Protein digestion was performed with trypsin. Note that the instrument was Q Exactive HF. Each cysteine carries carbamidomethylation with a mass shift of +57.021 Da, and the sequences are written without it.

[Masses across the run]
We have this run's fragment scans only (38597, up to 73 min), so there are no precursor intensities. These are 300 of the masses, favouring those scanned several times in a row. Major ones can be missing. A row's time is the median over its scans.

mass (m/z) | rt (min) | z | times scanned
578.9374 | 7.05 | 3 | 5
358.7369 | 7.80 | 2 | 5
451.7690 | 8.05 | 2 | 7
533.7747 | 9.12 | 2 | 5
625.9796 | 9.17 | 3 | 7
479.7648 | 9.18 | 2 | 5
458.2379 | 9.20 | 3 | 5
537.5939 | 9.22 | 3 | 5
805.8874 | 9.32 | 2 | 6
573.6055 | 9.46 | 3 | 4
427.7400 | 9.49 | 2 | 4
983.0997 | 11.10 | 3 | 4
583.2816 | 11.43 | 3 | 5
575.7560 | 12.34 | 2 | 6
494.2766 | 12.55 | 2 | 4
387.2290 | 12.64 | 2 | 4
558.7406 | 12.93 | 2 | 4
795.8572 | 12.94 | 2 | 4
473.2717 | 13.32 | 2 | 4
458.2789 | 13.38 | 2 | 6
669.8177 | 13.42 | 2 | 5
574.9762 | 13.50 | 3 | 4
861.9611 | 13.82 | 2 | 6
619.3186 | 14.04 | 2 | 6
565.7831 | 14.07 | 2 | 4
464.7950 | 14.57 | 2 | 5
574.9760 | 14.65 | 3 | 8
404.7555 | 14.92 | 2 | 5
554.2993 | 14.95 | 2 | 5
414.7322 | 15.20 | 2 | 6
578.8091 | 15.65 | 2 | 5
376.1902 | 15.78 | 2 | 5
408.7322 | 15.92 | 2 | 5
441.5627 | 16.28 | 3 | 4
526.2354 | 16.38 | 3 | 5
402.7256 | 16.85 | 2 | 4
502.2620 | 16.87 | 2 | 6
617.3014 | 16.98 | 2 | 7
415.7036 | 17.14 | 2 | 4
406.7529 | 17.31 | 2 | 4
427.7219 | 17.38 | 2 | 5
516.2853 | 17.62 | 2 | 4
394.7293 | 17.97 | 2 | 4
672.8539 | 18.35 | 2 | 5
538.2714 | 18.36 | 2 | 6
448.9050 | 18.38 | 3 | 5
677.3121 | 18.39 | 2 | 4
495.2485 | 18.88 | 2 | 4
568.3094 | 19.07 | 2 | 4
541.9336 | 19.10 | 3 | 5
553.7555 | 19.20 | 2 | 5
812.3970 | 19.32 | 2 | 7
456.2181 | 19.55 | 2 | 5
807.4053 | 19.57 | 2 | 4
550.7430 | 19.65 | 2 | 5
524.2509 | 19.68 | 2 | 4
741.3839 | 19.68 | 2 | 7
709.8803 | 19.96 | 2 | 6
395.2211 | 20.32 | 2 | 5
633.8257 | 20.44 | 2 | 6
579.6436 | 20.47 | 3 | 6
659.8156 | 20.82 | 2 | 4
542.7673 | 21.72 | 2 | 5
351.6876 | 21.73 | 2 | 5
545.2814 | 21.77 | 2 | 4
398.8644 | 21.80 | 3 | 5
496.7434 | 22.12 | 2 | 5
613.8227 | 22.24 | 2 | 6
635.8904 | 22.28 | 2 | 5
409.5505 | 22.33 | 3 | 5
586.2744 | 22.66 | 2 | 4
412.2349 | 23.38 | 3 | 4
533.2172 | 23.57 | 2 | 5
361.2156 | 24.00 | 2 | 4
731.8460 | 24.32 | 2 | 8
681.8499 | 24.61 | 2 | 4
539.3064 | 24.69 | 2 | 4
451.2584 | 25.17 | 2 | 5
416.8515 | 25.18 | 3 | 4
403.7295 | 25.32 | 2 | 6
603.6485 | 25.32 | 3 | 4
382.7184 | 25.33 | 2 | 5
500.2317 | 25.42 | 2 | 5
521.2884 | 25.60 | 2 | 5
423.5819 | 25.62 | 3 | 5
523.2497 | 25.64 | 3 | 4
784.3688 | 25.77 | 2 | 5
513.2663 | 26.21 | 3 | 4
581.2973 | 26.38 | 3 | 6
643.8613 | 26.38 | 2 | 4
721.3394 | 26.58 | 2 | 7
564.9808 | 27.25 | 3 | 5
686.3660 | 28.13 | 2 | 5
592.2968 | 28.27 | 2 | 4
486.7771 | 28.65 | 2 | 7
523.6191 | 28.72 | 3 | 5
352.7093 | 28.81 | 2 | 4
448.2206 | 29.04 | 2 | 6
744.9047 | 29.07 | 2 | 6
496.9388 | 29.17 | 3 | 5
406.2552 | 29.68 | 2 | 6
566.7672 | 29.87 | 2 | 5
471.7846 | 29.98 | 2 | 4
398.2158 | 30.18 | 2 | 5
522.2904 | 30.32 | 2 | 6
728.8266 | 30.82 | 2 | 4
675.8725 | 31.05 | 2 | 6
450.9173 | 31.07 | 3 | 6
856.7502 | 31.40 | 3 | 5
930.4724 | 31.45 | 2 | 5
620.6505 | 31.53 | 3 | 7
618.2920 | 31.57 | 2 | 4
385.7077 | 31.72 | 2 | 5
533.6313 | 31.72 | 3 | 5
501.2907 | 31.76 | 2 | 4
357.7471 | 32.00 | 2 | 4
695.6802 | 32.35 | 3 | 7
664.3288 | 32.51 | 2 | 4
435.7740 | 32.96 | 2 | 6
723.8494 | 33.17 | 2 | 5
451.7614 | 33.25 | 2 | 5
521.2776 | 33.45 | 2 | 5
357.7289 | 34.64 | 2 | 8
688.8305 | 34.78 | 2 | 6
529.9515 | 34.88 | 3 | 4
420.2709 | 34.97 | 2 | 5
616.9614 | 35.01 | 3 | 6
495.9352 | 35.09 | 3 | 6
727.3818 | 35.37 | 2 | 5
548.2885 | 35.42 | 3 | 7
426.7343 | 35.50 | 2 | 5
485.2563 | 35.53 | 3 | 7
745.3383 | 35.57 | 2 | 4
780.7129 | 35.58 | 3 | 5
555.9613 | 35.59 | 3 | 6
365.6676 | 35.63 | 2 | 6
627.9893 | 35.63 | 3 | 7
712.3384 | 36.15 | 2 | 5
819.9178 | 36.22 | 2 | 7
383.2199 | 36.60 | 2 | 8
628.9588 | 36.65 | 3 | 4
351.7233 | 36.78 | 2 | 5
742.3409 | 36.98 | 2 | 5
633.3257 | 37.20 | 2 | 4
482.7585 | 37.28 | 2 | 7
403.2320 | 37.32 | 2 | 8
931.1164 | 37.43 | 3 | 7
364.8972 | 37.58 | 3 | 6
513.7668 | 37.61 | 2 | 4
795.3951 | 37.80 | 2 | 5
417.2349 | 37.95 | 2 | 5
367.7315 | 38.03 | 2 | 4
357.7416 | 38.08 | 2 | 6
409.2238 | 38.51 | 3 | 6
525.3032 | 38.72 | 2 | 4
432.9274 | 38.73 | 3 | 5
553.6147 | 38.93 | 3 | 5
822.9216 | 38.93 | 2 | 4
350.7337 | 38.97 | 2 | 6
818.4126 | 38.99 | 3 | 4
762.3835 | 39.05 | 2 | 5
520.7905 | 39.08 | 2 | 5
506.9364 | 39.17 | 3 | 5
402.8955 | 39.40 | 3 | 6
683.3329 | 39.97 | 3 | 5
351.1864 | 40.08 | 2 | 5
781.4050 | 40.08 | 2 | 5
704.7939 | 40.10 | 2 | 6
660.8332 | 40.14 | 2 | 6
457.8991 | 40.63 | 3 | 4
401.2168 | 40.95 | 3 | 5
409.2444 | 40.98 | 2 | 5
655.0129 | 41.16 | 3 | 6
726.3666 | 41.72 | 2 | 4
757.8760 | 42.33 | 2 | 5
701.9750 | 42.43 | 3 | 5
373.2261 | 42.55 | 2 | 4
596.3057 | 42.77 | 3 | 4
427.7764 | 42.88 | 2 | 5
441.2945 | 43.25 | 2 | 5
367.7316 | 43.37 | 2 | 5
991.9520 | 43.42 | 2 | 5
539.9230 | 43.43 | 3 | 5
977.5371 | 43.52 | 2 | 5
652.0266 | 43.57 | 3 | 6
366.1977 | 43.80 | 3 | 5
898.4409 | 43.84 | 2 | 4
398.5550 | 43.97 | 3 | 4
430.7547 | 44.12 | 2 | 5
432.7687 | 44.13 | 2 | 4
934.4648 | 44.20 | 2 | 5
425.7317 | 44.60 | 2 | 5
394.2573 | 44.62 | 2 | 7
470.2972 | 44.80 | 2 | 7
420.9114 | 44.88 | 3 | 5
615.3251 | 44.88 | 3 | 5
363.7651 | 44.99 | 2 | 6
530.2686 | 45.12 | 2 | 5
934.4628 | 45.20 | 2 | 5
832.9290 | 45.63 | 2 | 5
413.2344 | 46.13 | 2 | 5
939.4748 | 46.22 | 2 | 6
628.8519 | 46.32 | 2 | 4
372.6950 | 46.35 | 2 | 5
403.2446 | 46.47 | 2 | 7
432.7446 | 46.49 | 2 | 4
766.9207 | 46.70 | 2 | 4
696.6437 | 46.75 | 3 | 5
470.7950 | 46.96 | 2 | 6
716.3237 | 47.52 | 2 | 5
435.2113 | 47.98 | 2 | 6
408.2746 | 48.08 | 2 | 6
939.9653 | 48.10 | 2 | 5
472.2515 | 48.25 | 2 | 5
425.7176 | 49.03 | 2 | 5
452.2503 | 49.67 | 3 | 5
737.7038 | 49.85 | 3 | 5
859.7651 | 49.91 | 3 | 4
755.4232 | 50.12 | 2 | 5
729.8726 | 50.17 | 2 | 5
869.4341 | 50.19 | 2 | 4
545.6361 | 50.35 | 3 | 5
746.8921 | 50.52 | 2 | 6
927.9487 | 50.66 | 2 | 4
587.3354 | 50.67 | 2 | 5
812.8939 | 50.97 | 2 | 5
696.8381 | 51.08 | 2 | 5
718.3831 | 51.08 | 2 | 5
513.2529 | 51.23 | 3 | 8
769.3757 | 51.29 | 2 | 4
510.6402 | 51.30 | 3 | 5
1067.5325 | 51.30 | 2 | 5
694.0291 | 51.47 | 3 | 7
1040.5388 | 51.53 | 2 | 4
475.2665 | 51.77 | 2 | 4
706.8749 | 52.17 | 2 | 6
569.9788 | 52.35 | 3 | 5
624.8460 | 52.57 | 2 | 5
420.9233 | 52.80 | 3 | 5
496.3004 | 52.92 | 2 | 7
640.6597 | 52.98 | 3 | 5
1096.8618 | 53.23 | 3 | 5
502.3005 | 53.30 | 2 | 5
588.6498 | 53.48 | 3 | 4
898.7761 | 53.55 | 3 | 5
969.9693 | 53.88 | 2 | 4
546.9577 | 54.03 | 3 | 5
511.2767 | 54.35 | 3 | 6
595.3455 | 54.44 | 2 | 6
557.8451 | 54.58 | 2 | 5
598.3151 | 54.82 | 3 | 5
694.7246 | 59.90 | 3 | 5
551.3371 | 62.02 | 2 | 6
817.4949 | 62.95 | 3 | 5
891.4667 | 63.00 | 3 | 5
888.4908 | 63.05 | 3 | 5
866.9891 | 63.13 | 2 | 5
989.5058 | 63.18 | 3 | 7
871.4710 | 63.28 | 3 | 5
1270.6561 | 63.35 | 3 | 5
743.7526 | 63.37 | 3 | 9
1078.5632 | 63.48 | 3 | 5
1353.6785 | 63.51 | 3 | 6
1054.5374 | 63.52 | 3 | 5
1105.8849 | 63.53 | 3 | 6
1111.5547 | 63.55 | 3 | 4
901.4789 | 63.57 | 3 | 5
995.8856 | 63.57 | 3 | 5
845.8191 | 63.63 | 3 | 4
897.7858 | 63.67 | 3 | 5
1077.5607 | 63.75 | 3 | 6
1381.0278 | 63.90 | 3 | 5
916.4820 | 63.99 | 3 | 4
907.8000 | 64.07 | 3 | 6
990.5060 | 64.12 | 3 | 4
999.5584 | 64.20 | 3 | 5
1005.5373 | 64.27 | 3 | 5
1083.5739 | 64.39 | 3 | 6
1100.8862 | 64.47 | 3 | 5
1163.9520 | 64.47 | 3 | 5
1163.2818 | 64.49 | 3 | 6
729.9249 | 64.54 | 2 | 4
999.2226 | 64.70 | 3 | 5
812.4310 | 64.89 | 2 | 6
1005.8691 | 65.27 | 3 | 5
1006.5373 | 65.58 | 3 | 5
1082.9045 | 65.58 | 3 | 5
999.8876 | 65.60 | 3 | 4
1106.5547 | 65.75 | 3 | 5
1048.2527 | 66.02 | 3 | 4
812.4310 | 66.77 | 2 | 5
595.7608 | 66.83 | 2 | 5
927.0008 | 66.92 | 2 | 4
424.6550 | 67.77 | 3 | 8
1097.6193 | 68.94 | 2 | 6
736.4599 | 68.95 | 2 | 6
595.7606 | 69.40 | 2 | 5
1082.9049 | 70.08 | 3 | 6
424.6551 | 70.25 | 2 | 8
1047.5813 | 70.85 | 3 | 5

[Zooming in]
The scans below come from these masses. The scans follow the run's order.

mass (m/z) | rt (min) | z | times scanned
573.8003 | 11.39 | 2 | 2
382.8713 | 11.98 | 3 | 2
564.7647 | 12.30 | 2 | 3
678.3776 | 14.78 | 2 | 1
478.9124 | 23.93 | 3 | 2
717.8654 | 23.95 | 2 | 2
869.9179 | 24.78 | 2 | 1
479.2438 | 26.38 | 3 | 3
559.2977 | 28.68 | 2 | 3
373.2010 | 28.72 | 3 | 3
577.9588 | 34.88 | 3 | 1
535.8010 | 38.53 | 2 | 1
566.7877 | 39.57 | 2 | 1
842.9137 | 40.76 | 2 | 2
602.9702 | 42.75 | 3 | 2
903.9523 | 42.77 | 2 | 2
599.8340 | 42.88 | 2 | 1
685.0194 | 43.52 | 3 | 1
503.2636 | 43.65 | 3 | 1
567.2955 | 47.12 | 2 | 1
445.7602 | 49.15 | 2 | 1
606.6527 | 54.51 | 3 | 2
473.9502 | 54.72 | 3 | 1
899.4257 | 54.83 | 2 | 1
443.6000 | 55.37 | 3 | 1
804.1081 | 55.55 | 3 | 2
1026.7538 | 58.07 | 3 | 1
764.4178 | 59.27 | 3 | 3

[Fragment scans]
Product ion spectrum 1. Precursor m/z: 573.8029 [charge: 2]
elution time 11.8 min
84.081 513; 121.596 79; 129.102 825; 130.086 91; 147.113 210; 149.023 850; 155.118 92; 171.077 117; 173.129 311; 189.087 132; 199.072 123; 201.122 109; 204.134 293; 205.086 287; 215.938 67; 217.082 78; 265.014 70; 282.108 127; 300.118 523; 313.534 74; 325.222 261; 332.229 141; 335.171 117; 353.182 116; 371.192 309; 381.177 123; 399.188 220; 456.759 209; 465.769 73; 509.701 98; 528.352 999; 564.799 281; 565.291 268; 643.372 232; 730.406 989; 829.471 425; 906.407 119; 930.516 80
Explained peaks:
mz,ion
147.113,y1 +K
204.134,y2 +G
332.229,y3 +K
528.352,y5 +PV
643.372,y6 +D
730.406,y7 +S
829.471,y8 +V
930.516,y9 +T
465.769,y9++
217.082,b2 +ES
129.102,y1-H2O
130.086,y1-NH3
456.759,y9-H2O++
199.072,b2-H2O
300.118,b3-H2O
399.188,b4-H2O
189.087,a2
564.799,precursor-H2O++
565.291,precursor-NH3++
173.129,TV-CO internal
201.122,TV internal
325.222,PVK internal
84.081,imm K-NH3
Peptide call: ESTVSDPVKGK
Certainty: secure, 99%

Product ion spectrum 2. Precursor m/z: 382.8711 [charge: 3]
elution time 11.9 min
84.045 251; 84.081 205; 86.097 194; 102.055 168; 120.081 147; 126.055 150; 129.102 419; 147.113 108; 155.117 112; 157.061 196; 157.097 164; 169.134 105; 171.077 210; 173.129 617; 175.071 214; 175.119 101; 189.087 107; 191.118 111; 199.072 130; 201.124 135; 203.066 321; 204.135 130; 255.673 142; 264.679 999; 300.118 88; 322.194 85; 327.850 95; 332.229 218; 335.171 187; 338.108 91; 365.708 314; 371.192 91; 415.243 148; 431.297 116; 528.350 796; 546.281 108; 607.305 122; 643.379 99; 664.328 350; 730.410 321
The same neutral mass as scan 1, at another charge and at about the same time. The peaks in common include scan 1's y1, y2, y3, y5, y6 and y7.
Explained peaks:
mz,ion
147.113,y1 +K
204.135,y2 +G
332.229,y3 +K
431.297,y4 +V
528.350,y5 +P
264.679,y5++
643.379,y6 +D
322.194,y6++
730.410,y7 +S
365.708,y7++
415.243,y8++ +V
129.102,y1-H2O
199.072,b2-H2O
300.118,b3-H2O
102.055,a1
189.087,a2
173.129,TV-CO internal
175.071,SD-CO internal
201.124,TV internal
203.066,SD internal
84.045,imm E-H2O
84.081,imm K-NH3
Peptide call: ESTVSDPVKGK
Certainty: secure, 99%

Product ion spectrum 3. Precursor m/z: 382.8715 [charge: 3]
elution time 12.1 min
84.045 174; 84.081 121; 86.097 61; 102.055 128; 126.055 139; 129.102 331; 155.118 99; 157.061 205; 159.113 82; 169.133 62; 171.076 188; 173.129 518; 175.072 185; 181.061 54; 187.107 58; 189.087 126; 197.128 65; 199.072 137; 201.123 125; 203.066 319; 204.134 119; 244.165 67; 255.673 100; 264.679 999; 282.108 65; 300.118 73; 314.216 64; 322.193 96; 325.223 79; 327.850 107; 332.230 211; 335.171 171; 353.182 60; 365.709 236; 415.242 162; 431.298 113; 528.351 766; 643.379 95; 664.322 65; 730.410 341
The same precursor as scan 2 and at about the same time. Recurring here: that scan's y4, y5, y5++, y6, y6++, y7, y7++ and y8++.
Explained peaks:
mz,ion
204.134,y2 +GK
332.230,y3 +K
431.298,y4 +V
528.351,y5 +P
264.679,y5++
643.379,y6 +D
322.193,y6++
730.410,y7 +S
365.709,y7++
415.242,y8++ +V
129.102,y1-H2O
187.107,y2-NH3
314.216,y3-H2O
199.072,b2-H2O
300.118,b3-H2O
102.055,a1
189.087,a2
169.133,PV-CO internal
173.129,TV-CO internal
175.072,SD-CO internal
197.128,PV internal
201.123,TV internal
203.066,SD internal
325.223,PVK internal
84.045,imm E-H2O
84.081,imm K-NH3
Peptide call: ESTVSDPVKGK
Certainty: secure, 99%

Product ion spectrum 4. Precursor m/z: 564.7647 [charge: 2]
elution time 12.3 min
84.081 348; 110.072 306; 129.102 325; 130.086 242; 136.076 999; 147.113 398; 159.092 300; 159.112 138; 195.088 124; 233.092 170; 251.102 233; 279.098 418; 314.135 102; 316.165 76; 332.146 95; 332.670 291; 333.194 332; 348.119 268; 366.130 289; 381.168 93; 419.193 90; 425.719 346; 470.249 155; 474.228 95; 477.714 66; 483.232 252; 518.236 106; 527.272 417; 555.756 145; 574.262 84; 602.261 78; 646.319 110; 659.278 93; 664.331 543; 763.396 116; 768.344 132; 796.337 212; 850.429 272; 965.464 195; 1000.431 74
Explained peaks:
mz,ion
147.113,y1 +K
333.194,y2 +W
470.249,y3 +H
527.272,y4 +G
664.331,y5 +H
332.670,y5++
763.396,y6 +V
850.429,y7 +S
425.719,y7++
965.464,y8 +D
483.232,y8++
279.098,b2 +YD
366.130,b3 +S
602.261,b5 +VH
659.278,b6 +G
796.337,b7 +H
129.102,y1-H2O
130.086,y1-NH3
316.165,y2-NH3
474.228,y8-H2O++
348.119,b3-H2O
251.102,a2
574.262,a5
768.344,a7
555.756,precursor-H2O++
195.088,HG internal
332.146,HGH internal
381.168,GHW internal
84.081,imm K-NH3
110.072,imm H
136.076,imm Y
159.092,imm W
Peptide call: YDSVHGHWK
Certainty: secure, 99%

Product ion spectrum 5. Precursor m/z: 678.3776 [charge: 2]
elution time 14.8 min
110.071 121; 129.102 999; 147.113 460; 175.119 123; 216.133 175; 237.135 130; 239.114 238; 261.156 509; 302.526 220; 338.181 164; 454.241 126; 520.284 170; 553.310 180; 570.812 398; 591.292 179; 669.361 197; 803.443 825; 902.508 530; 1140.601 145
Explained peaks:
mz,ion
147.113,y1 +K
261.156,y2 +N
591.292,y5 +ACV
803.443,y7 +VL
902.508,y8 +V
520.284,y9++ +H
1140.601,y10 +T
570.812,y10++
216.133,b2 +SK
454.241,b4 +TH
553.310,b5 +V
129.102,y1-H2O
669.361,precursor-H2O++
237.135,HV internal
239.114,TH internal
338.181,THV internal
110.071,imm H
Peptide call: SKTHVVLACVNK
Certainty: secure, 99%

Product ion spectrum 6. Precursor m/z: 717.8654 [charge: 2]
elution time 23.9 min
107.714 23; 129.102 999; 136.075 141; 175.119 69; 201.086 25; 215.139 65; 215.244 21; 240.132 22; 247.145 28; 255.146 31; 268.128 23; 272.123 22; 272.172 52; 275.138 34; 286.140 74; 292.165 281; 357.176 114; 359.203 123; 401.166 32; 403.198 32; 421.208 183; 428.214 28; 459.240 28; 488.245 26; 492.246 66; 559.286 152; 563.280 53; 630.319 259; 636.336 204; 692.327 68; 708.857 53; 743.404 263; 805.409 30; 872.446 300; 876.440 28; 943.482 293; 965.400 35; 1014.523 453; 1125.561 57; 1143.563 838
Explained peaks:
mz,ion
175.119,y1 +R
272.172,y2 +P
359.203,y3 +S
488.245,y4 +E
559.286,y5 +A
630.319,y6 +A
743.404,y7 +L
872.446,y8 +E
943.482,y9 +A
1014.523,y10 +A
1143.563,y11 +E
636.336,y12++ +K
292.165,b2 +YK
421.208,b3 +E
492.246,b4 +A
563.280,b5 +A
692.327,b6 +E
805.409,b7 +L
876.440,b8 +A
255.146,y2-NH3
428.214,y8-NH3++
1125.561,y11-H2O
275.138,b2-NH3
403.198,b3-H2O
708.857,precursor-H2O++
201.086,EA internal
272.123,EAA internal
401.166,EAAE internal
136.075,imm Y
Peptide call: YKEAAELAAESPR
Certainty: secure, 99%

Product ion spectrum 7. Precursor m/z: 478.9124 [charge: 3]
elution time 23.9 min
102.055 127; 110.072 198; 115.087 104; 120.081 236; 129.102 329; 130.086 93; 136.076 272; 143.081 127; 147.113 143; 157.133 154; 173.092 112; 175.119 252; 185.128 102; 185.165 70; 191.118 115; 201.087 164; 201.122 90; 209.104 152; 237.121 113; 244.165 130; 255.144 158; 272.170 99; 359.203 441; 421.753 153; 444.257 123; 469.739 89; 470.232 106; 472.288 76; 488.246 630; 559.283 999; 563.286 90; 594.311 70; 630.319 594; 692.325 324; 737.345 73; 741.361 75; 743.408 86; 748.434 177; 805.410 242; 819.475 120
The same neutral mass as scan 6, in a different charge state and at about the same time. Shared peaks include that scan's b7, y1, y2, y3, y4, y5, y6 and y7.
Explained peaks:
mz,ion
175.119,y1 +R
272.170,y2 +P
359.203,y3 +S
488.246,y4 +E
559.283,y5 +A
630.319,y6 +A
743.408,y7 +L
563.286,b5
692.325,b6 +E
805.410,b7 +L
255.144,y2-NH3
470.232,y4-H2O
115.087,AA-CO internal
143.081,AA internal
157.133,LA-CO internal
173.092,EA-CO internal
185.128,LA internal
201.087,EA internal
102.055,imm E
136.076,imm Y
Peptide call: YKEAAELAAESPR
Certainty: secure, 98%

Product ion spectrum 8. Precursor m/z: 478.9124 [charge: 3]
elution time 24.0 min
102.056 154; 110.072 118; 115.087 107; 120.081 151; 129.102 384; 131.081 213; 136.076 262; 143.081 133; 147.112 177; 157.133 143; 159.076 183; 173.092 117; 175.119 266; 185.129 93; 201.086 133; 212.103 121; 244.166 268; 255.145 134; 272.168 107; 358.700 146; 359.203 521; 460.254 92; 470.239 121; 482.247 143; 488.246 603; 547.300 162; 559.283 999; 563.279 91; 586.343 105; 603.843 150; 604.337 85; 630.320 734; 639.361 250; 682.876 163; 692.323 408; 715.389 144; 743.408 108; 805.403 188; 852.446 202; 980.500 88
Same precursor as scan 7 and at about the same time. The peaks in common include scan 7's b7, y1, y2, y3, y4, y5, y6 and y7.
Explained peaks:
mz,ion
175.119,y1 +R
272.168,y2 +P
359.203,y3 +S
488.246,y4 +E
559.283,y5 +A
630.320,y6 +A
743.408,y7 +L
563.279,b5
692.323,b6 +E
805.403,b7 +L
255.145,y2-NH3
470.239,y4-H2O
115.087,AA-CO internal
143.081,AA internal
157.133,LA-CO internal
173.092,EA-CO internal
185.129,LA internal
201.086,EA internal
102.056,imm E
136.076,imm Y
Peptide call: YKEAAELAAESPR
Certainty: secure, 98%

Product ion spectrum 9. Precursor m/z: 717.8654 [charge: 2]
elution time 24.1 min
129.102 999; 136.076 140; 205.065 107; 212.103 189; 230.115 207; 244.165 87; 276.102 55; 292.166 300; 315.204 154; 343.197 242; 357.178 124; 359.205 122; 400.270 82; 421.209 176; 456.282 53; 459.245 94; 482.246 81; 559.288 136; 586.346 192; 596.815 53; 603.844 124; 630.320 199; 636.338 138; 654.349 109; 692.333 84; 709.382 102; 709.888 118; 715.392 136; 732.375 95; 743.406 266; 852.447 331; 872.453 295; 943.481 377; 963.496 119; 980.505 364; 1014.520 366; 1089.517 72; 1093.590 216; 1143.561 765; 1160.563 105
Same precursor as scan 6 and at about the same time. Shared peaks include that scan's y5, y6, y7, y8, y9, y10, y11 and y12++.
Explained peaks:
mz,ion
359.205,y3 +SPR
559.288,y5 +AE
630.320,y6 +A
743.406,y7 +L
872.453,y8 +E
943.481,y9 +A
1014.520,y10 +A
1143.561,y11 +E
636.338,y12++ +K
292.166,b2 +YK
421.209,b3 +E
692.333,b6 +AAE
136.076,imm Y
Peptide call: YKEAAELAAESPR
Certainty: secure, 99%

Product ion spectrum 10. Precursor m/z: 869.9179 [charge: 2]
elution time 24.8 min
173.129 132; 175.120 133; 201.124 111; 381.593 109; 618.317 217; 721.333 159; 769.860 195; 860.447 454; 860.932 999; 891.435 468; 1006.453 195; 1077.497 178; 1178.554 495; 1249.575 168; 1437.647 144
Explained peaks:
mz,ion
721.333,y5
891.435,y7 +GI
1006.453,y8 +D
1077.497,y9 +A
1178.554,y10 +T
1249.575,y11 +A
1437.647,y13 +TS
769.860,y14++ +T
201.124,b2 +SL
173.129,a2
Peptide call: SLTTSATADGIEECRK
Certainty: secure, 99%

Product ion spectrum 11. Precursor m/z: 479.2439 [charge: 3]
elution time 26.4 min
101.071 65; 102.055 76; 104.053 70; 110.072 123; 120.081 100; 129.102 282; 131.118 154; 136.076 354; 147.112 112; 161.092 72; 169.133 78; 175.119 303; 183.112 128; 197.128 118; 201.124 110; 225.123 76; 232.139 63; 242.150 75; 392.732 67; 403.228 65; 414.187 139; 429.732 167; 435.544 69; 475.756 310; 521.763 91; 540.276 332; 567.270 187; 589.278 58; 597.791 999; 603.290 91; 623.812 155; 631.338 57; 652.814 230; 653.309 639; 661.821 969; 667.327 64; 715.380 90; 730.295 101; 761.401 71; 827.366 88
Explained peaks:
mz,ion
175.119,y1 +R
403.228,y3 +VE
631.338,y5 +EV
475.756,y7++ +YR
540.276,y8++ +E
597.791,y9++ +D
661.821,y10++ +Q
242.150,b2 +IQ
589.278,y9-NH3++
652.814,y10-H2O++
653.309,y10-NH3++
225.123,b2-NH3
101.071,imm Q
102.055,imm E
136.076,imm Y
Peptide call: IQDEYREVVER
Certainty: secure, 99%

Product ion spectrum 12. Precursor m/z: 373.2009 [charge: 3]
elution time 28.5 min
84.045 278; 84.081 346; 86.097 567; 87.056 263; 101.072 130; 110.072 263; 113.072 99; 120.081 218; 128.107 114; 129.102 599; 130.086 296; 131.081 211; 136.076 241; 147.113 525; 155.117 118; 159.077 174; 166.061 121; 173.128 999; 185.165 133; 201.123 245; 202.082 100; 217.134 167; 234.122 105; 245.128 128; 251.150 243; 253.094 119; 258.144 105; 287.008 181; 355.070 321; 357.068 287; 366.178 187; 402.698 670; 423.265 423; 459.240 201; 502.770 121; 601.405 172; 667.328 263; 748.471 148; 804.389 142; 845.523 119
Explained peaks:
mz,ion
147.113,y1 +K
667.328,y5
804.389,y6 +H
402.698,y6++
459.240,y7++ +L
201.123,b2 +TV
129.102,y1-H2O
130.086,y1-NH3
258.144,y2-H2O
217.134,b4-H2O++
173.128,a2
251.150,LH internal
253.094,HD internal
366.178,LHD internal
84.045,imm E-H2O
84.081,imm K-NH3
86.097,imm L/I
110.072,imm H
136.076,imm Y
Peptide call: TVLHDLYEK
Certainty: secure, 99%

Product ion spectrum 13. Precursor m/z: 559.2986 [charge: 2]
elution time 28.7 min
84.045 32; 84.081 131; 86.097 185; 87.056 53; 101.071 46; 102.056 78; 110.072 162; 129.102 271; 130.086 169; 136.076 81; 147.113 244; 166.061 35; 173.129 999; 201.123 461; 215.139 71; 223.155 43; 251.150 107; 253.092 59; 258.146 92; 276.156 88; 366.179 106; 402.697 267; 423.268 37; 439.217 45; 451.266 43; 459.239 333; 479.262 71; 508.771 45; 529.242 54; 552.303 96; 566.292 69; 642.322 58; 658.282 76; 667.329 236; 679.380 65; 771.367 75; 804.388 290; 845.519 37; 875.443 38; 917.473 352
The same neutral mass as scan 12, at another charge and at about the same time. The peaks in common include scan 12's b2, y1, y5, y6, y6++ and y7++.
Explained peaks:
mz,ion
147.113,y1 +K
276.156,y2 +E
439.217,y3 +Y
552.303,y4 +L
667.329,y5 +D
804.388,y6 +H
402.697,y6++
917.473,y7 +L
459.239,y7++
508.771,y8++ +V
201.123,b2 +TV
451.266,b4 +LH
566.292,b5 +D
679.380,b6 +L
129.102,y1-H2O
130.086,y1-NH3
258.146,y2-H2O
173.129,a2
423.268,a4
223.155,LH-CO internal
251.150,LH internal
253.092,HD internal
366.179,LHD internal
479.262,LHDL internal
529.242,HDLY internal
84.045,imm E-H2O
84.081,imm K-NH3
86.097,imm L/I
102.056,imm E
110.072,imm H
136.076,imm Y
Peptide call: TVLHDLYEK
Certainty: secure, 99%

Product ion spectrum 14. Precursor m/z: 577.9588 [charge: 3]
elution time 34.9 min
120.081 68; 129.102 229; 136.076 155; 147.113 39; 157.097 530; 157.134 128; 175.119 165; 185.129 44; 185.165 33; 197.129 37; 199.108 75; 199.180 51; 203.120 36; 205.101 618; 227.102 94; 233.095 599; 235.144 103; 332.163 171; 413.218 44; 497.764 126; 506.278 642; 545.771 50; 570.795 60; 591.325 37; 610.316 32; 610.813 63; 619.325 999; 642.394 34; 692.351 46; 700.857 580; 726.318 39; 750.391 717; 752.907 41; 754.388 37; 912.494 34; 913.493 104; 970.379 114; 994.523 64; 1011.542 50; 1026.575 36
Explained peaks:
mz,ion
175.119,y1 +R
1011.542,y8
506.278,y8++
570.795,y9++ +E
619.325,y10++ +P
700.857,y11++ +Y
750.391,y12++ +V
233.095,b2 +TM
332.163,b3 +V
994.523,y8-NH3
497.764,y8-NH3++
610.316,y10-H2O++
610.813,y10-NH3++
205.101,a2
199.108,PE-CO internal
227.102,PE internal
120.081,imm F
136.076,imm Y
Peptide call: TMVYPEPGFELHRR
Certainty: probable, 90%

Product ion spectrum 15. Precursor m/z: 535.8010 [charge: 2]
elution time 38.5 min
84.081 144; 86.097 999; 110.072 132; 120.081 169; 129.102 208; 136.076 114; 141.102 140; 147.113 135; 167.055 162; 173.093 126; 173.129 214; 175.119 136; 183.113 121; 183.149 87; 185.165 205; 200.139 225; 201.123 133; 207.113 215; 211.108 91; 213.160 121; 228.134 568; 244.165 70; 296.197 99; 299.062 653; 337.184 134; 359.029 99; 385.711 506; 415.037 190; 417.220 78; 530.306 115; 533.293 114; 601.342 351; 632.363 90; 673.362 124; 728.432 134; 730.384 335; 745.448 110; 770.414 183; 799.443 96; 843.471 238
Explained peaks: none
Peptide call: no reliable match

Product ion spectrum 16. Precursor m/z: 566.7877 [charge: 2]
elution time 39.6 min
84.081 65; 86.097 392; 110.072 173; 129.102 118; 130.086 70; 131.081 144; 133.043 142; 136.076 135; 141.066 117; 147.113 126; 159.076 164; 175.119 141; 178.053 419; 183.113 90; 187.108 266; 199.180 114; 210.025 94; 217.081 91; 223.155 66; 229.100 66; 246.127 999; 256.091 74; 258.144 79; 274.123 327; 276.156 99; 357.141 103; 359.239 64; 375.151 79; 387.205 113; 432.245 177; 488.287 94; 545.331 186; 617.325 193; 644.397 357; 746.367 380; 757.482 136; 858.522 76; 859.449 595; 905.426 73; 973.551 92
Explained peaks:
mz,ion
147.113,y1 +K
488.287,y4 +PLM
617.325,y5 +E
746.367,y6 +E
859.449,y7 +L
274.123,b2 +CI
387.205,b3 +L
129.102,y1-H2O
130.086,y1-NH3
133.043,a1
246.127,a2
84.081,imm K-NH3
86.097,imm L/I
Peptide call: CILEEPLMK
Certainty: uncertain, 60%
Lower-ranked matches: anything else (uncertain, 40%)

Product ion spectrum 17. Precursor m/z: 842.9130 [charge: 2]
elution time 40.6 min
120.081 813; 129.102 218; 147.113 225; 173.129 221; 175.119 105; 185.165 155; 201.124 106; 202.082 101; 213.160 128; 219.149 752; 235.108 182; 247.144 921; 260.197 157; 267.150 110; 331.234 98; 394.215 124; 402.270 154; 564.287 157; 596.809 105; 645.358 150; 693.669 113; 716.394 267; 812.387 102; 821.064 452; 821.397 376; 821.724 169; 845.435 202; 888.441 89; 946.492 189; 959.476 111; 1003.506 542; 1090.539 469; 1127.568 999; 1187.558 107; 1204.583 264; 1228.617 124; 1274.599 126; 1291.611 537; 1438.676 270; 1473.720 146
Explained peaks:
mz,ion
147.113,y1 +K
260.197,y2 +I
331.234,y3 +A
402.270,y4 +A
645.358,y6 +NE
716.394,y7 +A
845.435,y8 +E
946.492,y9 +T
1003.506,y10 +G
1090.539,y11 +S
1204.583,y12 +N
1291.611,y13 +S
1438.676,y14 +F
247.144,b2 +VF
394.215,b3 +F
129.102,y1-H2O
1187.558,y12-NH3
1274.599,y13-NH3
219.149,a2
202.082,SN internal
235.108,FS internal
120.081,imm F
Peptide call: VFFSNSGTEANEAAIK
Certainty: secure, 99%

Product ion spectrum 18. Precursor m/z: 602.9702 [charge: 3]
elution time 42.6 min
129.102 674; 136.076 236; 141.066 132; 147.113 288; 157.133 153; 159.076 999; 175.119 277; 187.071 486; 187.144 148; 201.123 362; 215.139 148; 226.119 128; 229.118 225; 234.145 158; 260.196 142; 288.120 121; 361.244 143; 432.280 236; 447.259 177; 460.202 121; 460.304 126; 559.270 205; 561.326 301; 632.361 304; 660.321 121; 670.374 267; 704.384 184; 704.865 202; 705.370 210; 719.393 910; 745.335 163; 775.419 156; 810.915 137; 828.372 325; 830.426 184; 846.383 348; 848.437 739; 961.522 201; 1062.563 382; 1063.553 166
Explained peaks:
mz,ion
147.113,y1 +K
260.196,y2 +L
361.244,y3 +T
432.280,y4 +A
561.326,y5 +E
632.361,y6 +A
719.393,y7 +S
848.437,y8 +E
961.522,y9 +I
1062.563,y10 +T
810.915,y15++
187.071,b2 +DA
288.120,b3 +T
745.335,b7
846.383,b8 +T
129.102,y1-H2O
830.426,y8-H2O
828.372,b8-H2O
159.076,a2
187.144,TI-CO internal
201.123,VT internal
215.139,TI internal
460.202,TDDK internal
Peptide call: DATDDKVTIESAEATLK
Certainty: secure, 99%

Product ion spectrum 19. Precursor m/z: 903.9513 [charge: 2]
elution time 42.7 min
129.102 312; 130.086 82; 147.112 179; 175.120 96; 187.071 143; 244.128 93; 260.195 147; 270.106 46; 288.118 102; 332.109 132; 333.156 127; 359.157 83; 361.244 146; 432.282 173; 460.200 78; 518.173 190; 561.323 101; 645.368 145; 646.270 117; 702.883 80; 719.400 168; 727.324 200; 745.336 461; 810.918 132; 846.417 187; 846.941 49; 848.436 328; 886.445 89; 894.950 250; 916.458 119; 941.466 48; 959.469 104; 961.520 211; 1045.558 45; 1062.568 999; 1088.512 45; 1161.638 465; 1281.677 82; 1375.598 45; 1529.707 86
The same neutral mass as scan 18, at another charge and at about the same time. Shared peaks include scan 18's y3, y4, y5, y7, y8, y9, y10 and y15++.
Explained peaks:
mz,ion
147.112,y1 +K
260.195,y2 +L
361.244,y3 +T
432.282,y4 +A
561.323,y5 +E
719.400,y7 +SA
848.436,y8 +E
961.520,y9 +I
1062.568,y10 +T
1161.638,y11 +V
645.368,y12++ +K
702.883,y13++ +D
810.918,y15++ +TD
187.071,b2 +DA
288.118,b3 +T
518.173,b5 +DD
646.270,b6 +K
745.336,b7 +V
959.469,b9 +TI
1088.512,b10 +E
129.102,y1-H2O
130.086,y1-NH3
270.106,b3-H2O
727.324,b7-H2O
941.466,b9-H2O
1529.707,b15-H2O
894.950,precursor-H2O++
244.128,DK internal
332.109,TDD internal
359.157,DDK internal
460.200,TDDK internal
Peptide call: DATDDKVTIESAEATLK
Certainty: secure, 99%

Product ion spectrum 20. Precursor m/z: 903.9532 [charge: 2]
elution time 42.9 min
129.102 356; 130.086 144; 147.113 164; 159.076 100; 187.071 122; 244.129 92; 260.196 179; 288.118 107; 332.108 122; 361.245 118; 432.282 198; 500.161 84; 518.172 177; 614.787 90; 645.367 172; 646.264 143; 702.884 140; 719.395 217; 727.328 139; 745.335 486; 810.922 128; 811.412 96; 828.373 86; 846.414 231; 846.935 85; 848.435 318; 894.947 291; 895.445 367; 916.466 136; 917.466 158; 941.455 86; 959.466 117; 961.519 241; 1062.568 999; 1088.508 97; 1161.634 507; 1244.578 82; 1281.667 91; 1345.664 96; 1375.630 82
The same neutral mass as scan 18, at another charge and at about the same time. Shared peaks include that scan's y2, y3, y4, y7, y8, y9, y10 and y15++.
Explained peaks:
mz,ion
147.113,y1 +K
260.196,y2 +L
361.245,y3 +T
432.282,y4 +A
719.395,y7 +SAE
848.435,y8 +E
961.519,y9 +I
1062.568,y10 +T
1161.634,y11 +V
645.367,y12++ +K
702.884,y13++ +D
810.922,y15++ +TD
187.071,b2 +DA
288.118,b3 +T
518.172,b5 +DD
646.264,b6 +K
745.335,b7 +V
959.466,b9 +TI
1088.508,b10 +E
1375.630,b13 +SAE
129.102,y1-H2O
130.086,y1-NH3
500.161,b5-H2O
727.328,b7-H2O
828.373,b8-H2O
941.455,b9-H2O
614.787,b12-H2O++
159.076,a2
894.947,precursor-H2O++
895.445,precursor-NH3++
244.129,DK internal
332.108,TDD internal
Peptide call: DATDDKVTIESAEATLK
Certainty: secure, 99%

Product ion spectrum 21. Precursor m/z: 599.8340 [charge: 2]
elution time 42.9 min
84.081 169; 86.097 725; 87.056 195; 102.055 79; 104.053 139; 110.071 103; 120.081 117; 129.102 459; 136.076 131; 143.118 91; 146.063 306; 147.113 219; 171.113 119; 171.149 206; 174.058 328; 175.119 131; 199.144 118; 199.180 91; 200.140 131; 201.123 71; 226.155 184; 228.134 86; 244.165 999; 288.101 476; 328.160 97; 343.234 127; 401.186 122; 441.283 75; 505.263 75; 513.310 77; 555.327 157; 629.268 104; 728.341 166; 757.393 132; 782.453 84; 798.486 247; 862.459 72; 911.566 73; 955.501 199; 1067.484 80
Explained peaks:
mz,ion
147.113,y1 +K
244.165,y2 +P
343.234,y3 +V
798.486,y7
911.566,y8 +L
513.310,y9++ +N
174.058,b1 +(+42.01)-M
288.101,b2 +N
401.186,b3 +L
629.268,b5 +NN
728.341,b6 +V
955.501,b8 +KV
129.102,y1-H2O
226.155,y2-H2O
146.063,a1
200.140,NL-CO internal
228.134,NL internal
328.160,NNV internal
441.283,NVKV internal
84.081,imm K-NH3
86.097,imm L/I
87.056,imm N
104.053,imm M
Peptide call: (+42.01)-MNLNNVKVPK
Certainty: secure, 99%

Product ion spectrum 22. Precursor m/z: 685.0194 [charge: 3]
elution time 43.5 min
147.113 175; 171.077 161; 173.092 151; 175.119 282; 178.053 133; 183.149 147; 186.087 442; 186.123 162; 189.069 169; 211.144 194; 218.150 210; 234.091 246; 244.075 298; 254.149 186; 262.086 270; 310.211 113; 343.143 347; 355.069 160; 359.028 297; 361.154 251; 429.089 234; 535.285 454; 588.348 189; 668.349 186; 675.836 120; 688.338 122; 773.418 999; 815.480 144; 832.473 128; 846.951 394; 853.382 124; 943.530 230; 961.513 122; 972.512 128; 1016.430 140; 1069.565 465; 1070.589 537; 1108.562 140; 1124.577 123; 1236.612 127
Explained peaks:
mz,ion
147.113,y1 +K
218.150,y2 +A
1108.562,y9
1236.612,y10 +Q
668.349,y11++ +V
773.418,y13++ +PL
846.951,y14++ +F
262.086,b2 +CT
361.154,b3 +V
244.075,b2-H2O
343.143,b3-H2O
234.091,a2
310.211,PLV internal
Peptide call: CTVFPLVQNQKYEEVAK
Certainty: secure, 99%

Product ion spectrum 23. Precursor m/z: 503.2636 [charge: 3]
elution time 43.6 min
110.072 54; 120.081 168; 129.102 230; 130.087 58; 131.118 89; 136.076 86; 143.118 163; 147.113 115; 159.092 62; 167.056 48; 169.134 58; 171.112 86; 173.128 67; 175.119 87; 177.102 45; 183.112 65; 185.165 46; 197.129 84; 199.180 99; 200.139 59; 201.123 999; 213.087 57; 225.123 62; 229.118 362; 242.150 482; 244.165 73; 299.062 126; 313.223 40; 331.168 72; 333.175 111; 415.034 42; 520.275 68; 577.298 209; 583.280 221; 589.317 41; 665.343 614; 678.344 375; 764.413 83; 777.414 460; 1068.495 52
Explained peaks:
mz,ion
147.113,y1 +K
1068.495,y8
583.280,y9++ +P
242.150,b2 +LQ
129.102,y1-H2O
130.087,y1-NH3
225.123,b2-NH3
313.223,a3
120.081,imm F
159.092,imm W
Peptide call: LQVPDEEFSKWK with an M+2 precursor
Certainty: probable, 85%
Lower-ranked matches: anything else (outside chance, 15%)

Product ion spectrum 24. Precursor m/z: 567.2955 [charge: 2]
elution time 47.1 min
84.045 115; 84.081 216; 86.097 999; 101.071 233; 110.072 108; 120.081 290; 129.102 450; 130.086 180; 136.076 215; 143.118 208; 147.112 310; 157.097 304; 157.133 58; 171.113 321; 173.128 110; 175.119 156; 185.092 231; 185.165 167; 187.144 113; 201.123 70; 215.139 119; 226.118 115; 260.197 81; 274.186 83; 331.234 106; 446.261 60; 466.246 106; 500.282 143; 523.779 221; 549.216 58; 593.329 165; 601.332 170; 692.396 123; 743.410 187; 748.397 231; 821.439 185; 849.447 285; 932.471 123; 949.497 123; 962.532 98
Explained peaks:
mz,ion
147.112,y1 +K
260.197,y2 +L
331.234,y3 +A
446.261,y4 +D
593.329,y5 +F
692.396,y6 +V
821.439,y7 +E
949.497,y8 +Q
523.779,y9++ +P
185.092,b2 +SP
129.102,y1-H2O
130.086,y1-NH3
932.471,y8-NH3
466.246,y8-H2O++
157.097,a2
226.118,PQ internal
84.045,imm E-H2O
84.081,imm K-NH3
86.097,imm L/I
101.071,imm Q
120.081,imm F
Peptide call: SPQEVFDALK
Certainty: secure, 99%

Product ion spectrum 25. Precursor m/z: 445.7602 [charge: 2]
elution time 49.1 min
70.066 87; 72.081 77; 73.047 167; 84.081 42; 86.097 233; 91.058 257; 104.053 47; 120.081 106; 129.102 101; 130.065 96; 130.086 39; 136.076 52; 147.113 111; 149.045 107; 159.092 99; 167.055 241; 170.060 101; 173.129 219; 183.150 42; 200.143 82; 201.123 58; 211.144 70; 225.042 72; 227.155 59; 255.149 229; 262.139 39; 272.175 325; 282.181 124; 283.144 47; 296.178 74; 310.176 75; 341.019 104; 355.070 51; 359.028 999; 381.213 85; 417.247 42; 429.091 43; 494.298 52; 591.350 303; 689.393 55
Explained peaks:
mz,ion
147.113,y1 +K
310.176,y2 +Y
381.213,y3 +A
494.298,y4 +L
591.350,y5 +P
296.178,y5++
129.102,y1-H2O
130.086,y1-NH3
272.175,a2
282.181,PLA internal
70.066,imm P
84.081,imm K-NH3
86.097,imm L/I
136.076,imm Y
159.092,imm W
Peptide call: WLPLAYK
Certainty: secure, 99%

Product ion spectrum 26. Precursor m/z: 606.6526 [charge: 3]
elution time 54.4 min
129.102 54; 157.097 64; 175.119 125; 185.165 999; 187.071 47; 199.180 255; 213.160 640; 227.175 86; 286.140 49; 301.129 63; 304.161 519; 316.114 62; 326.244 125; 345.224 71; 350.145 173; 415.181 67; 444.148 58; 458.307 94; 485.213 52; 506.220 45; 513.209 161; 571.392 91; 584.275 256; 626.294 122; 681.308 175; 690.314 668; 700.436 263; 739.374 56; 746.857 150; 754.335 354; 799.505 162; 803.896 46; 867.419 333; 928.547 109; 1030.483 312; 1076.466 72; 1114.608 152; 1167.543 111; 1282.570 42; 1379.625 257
Explained peaks:
mz,ion
175.119,y1 +R
304.161,y2 +E
506.220,y4 +SD
754.335,y6 +FT
867.419,y7 +I
1030.483,y8 +Y
1167.543,y9 +H
584.275,y9++
1282.570,y10 +D
1379.625,y11 +P
690.314,y11++
746.857,y12++ +I
213.160,b2 +LV
326.244,b3 +I
681.308,y11-H2O++
185.165,a2
199.180,II-CO internal
227.175,II internal
301.129,HY internal
350.145,PDH internal
513.209,PDHY internal
626.294,PDHYI internal
Peptide call: LVIIPDHYIFTSDER
Certainty: secure, 99%

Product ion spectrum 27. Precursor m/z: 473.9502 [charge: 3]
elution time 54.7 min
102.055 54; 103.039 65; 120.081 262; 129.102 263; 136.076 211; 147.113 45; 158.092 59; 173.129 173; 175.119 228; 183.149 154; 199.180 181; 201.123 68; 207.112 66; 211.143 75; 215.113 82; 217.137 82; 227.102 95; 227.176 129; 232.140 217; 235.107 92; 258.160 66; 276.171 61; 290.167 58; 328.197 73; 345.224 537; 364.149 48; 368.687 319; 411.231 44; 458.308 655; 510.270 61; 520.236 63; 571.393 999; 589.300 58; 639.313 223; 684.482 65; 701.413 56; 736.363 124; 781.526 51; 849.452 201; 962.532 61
Explained peaks:
mz,ion
175.119,y1 +R
232.140,y2 +G
345.224,y3 +L
458.308,y4 +L
571.393,y5 +L
684.482,y6 +I
781.526,y7 +P
510.270,b4
639.313,b5 +E
736.363,b6 +P
368.687,b6++
849.452,b7 +I
962.532,b8 +L
158.092,y1-NH3
215.113,y2-NH3
328.197,y3-NH3
183.149,PI-CO internal
199.180,IL-CO internal
211.143,PI internal
227.102,EP internal
227.176,IL internal
102.055,imm E
120.081,imm F
136.076,imm Y
Peptide call: YKAFEPILLLGR
Certainty: probable, 95%

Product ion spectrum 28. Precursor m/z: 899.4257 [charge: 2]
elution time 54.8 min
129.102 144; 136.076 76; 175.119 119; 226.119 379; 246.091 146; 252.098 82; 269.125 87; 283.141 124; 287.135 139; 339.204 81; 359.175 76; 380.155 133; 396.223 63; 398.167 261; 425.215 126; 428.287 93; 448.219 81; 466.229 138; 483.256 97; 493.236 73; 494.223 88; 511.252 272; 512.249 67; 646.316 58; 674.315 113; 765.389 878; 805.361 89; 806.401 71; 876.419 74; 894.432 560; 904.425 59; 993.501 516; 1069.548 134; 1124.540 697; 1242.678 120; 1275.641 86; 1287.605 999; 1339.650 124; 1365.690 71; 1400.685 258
Explained peaks:
mz,ion
175.119,y1 +R
425.215,y3 +SY
765.389,y7
894.432,y8 +E
993.501,y9 +V
1124.540,y10 +M
1287.605,y11 +Y
1400.685,y12 +L
398.167,b4
511.252,b5 +L
674.315,b6 +Y
805.361,b7 +M
904.425,b8 +V
876.419,y8-H2O
252.098,b3-H2O
380.155,b4-H2O
493.236,b5-H2O
494.223,b5-NH3
483.256,a5
646.316,a6
226.119,PQ internal
283.141,GPQ internal
339.204,PQL internal
396.223,GPQL internal
136.076,imm Y
Peptide call: DGPQLYMVEPSGVSYR
Certainty: secure, 99%

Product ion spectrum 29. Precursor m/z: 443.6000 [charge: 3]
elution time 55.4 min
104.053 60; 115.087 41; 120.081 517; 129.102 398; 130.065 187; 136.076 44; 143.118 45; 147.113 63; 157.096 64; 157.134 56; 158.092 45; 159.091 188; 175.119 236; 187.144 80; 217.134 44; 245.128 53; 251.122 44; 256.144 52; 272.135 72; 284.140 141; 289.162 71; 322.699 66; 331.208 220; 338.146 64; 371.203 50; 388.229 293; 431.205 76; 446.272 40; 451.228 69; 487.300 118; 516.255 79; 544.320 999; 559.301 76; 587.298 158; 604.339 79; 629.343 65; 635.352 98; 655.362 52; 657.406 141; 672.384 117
Explained peaks:
mz,ion
175.119,y1 +R
289.162,y2 +N
388.229,y3 +V
487.300,y4 +V
544.320,y5 +G
657.406,y6 +I
672.384,b5
158.092,y1-NH3
272.135,y2-NH3
371.203,y3-NH3
655.362,b5-NH3
129.102,GV-CO internal
157.096,GV internal
217.134,FP-CO internal
245.128,FP internal
256.144,PW-CO internal
284.140,PW internal
431.205,FPW internal
559.301,KFPW internal
120.081,imm F
159.091,imm W
Peptide call: LKFPWIGVVNR
Certainty: secure, 98%

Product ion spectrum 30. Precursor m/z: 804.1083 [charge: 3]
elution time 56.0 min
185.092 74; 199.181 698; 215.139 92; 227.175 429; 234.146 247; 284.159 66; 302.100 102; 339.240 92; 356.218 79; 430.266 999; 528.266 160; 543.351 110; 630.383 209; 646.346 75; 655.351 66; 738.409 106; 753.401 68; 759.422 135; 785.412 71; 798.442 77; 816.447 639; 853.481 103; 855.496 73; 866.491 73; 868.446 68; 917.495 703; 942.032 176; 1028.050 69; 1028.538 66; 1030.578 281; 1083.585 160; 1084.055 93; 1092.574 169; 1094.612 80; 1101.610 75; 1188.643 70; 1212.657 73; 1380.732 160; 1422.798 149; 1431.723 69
Explained peaks:
mz,ion
234.146,y2 +SK
430.266,y4 +PV
543.351,y5 +L
630.383,y6 +S
759.422,y7 +E
816.447,y8 +G
917.495,y9 +T
1030.578,y10 +L
1101.610,y11 +A
1188.643,y12 +S
1431.723,y14 +DQ
942.032,y18++
1028.050,y20++ +GD
1092.574,y21++ +E
227.175,b2 +LL
356.218,b3 +E
528.266,b5 +GD
738.409,b7 +PL
866.491,b8 +K
1094.612,b10 +ID
655.351,b12++ +QS
1380.732,b13 +A
1084.055,y21-NH3++
646.346,b12-H2O++
199.181,a2
798.442,precursor-NH3+++
215.139,LT internal
284.159,PVS internal
302.100,EGD internal
339.240,PLK internal
Peptide call: LLEGDPLKIDQSALTGESLPVSK
Certainty: secure, 99%

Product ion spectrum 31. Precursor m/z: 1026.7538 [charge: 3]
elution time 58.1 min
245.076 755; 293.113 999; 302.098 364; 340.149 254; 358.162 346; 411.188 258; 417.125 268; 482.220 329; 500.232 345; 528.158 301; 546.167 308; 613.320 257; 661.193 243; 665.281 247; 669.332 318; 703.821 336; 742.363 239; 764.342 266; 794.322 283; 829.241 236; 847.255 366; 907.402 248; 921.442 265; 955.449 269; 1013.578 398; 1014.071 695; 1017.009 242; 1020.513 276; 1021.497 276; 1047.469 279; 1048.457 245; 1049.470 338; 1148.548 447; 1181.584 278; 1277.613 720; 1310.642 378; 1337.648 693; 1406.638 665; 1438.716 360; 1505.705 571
Explained peaks:
mz,ion
245.076,b2 +ED
358.162,b3 +L
500.232,b5 +AA
613.320,b6 +L
742.363,b7 +E
1148.548,b10 +KDY
1406.638,b12 +EE
703.821,b12++
1505.705,b13 +V
340.149,b3-H2O
411.188,b4-H2O
302.098,GED internal
Peptide call: EDLAALEKDYEEVGAEGAEDDEEGEDYS with an M+1 precursor
Certainty: uncertain, 55%
Lower-ranked matches: EDLAALEKDYEEVGAEATEDGDEGEDYD with an M+1 precursor (outside chance, 35%)
The fragments do not clearly separate these candidates.

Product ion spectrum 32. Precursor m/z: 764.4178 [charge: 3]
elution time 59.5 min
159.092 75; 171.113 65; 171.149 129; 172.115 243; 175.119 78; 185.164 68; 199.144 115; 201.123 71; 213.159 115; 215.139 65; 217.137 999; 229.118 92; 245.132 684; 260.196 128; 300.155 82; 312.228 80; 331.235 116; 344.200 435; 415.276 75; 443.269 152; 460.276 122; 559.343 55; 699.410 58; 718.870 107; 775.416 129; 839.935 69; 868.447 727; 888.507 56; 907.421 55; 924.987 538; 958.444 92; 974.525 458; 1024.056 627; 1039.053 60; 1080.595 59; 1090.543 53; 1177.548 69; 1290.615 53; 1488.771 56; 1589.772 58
Explained peaks:
mz,ion
260.196,y2 +LK
331.235,y3 +A
460.276,y4 +E
559.343,y5 +V
718.870,y13++
775.416,y14++ +L
839.935,y15++ +E
868.447,y16++ +G
924.987,y17++ +L
974.525,y18++ +V
1024.056,y19++ +V
1080.595,y20++ +I
245.132,b2 +MI
344.200,b3 +V
443.269,b4 +V
217.137,a2
415.276,a4
171.113,LG internal
171.149,VV-CO internal
185.164,IV-CO internal
199.144,VV internal
201.123,SL internal
213.159,IV internal
229.118,VE internal
300.155,LGE internal
312.228,IVV internal
Peptide call: MIVVLGELGGRDEYSLVEALK
Certainty: secure, 99%

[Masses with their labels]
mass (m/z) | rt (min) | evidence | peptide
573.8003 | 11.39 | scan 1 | ESTVSDPVKGK
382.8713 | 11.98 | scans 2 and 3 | ESTVSDPVKGK
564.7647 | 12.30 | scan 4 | YDSVHGHWK
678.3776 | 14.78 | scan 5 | SKTHVVLACVNK
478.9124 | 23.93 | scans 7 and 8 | YKEAAELAAESPR
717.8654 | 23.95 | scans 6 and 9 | YKEAAELAAESPR
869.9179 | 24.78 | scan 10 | SLTTSATADGIEECRK
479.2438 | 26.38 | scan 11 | IQDEYREVVER
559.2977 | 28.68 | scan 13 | TVLHDLYEK
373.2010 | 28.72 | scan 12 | TVLHDLYEK
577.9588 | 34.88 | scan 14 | TMVYPEPGFELHRR
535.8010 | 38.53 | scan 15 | not assigned
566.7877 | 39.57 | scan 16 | CILEEPLMK (uncertain)
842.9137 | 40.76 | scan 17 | VFFSNSGTEANEAAIK
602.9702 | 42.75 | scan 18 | DATDDKVTIESAEATLK
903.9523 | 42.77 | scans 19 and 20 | DATDDKVTIESAEATLK
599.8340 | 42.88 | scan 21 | (+42.01)-MNLNNVKVPK
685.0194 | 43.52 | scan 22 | CTVFPLVQNQKYEEVAK
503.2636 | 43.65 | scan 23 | LQVPDEEFSKWK with an M+2 precursor
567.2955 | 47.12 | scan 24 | SPQEVFDALK
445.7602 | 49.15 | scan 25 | WLPLAYK
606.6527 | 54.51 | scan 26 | LVIIPDHYIFTSDER
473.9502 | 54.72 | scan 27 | YKAFEPILLLGR
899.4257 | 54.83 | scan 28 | DGPQLYMVEPSGVSYR
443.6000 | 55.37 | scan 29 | LKFPWIGVVNR
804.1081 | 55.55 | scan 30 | LLEGDPLKIDQSALTGESLPVSK
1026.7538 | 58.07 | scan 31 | EDLAALEKDYEEVGAEGAEDDEEGEDYS with an M+1 precursor (uncertain)
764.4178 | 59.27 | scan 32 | MIVVLGELGGRDEYSLVEALK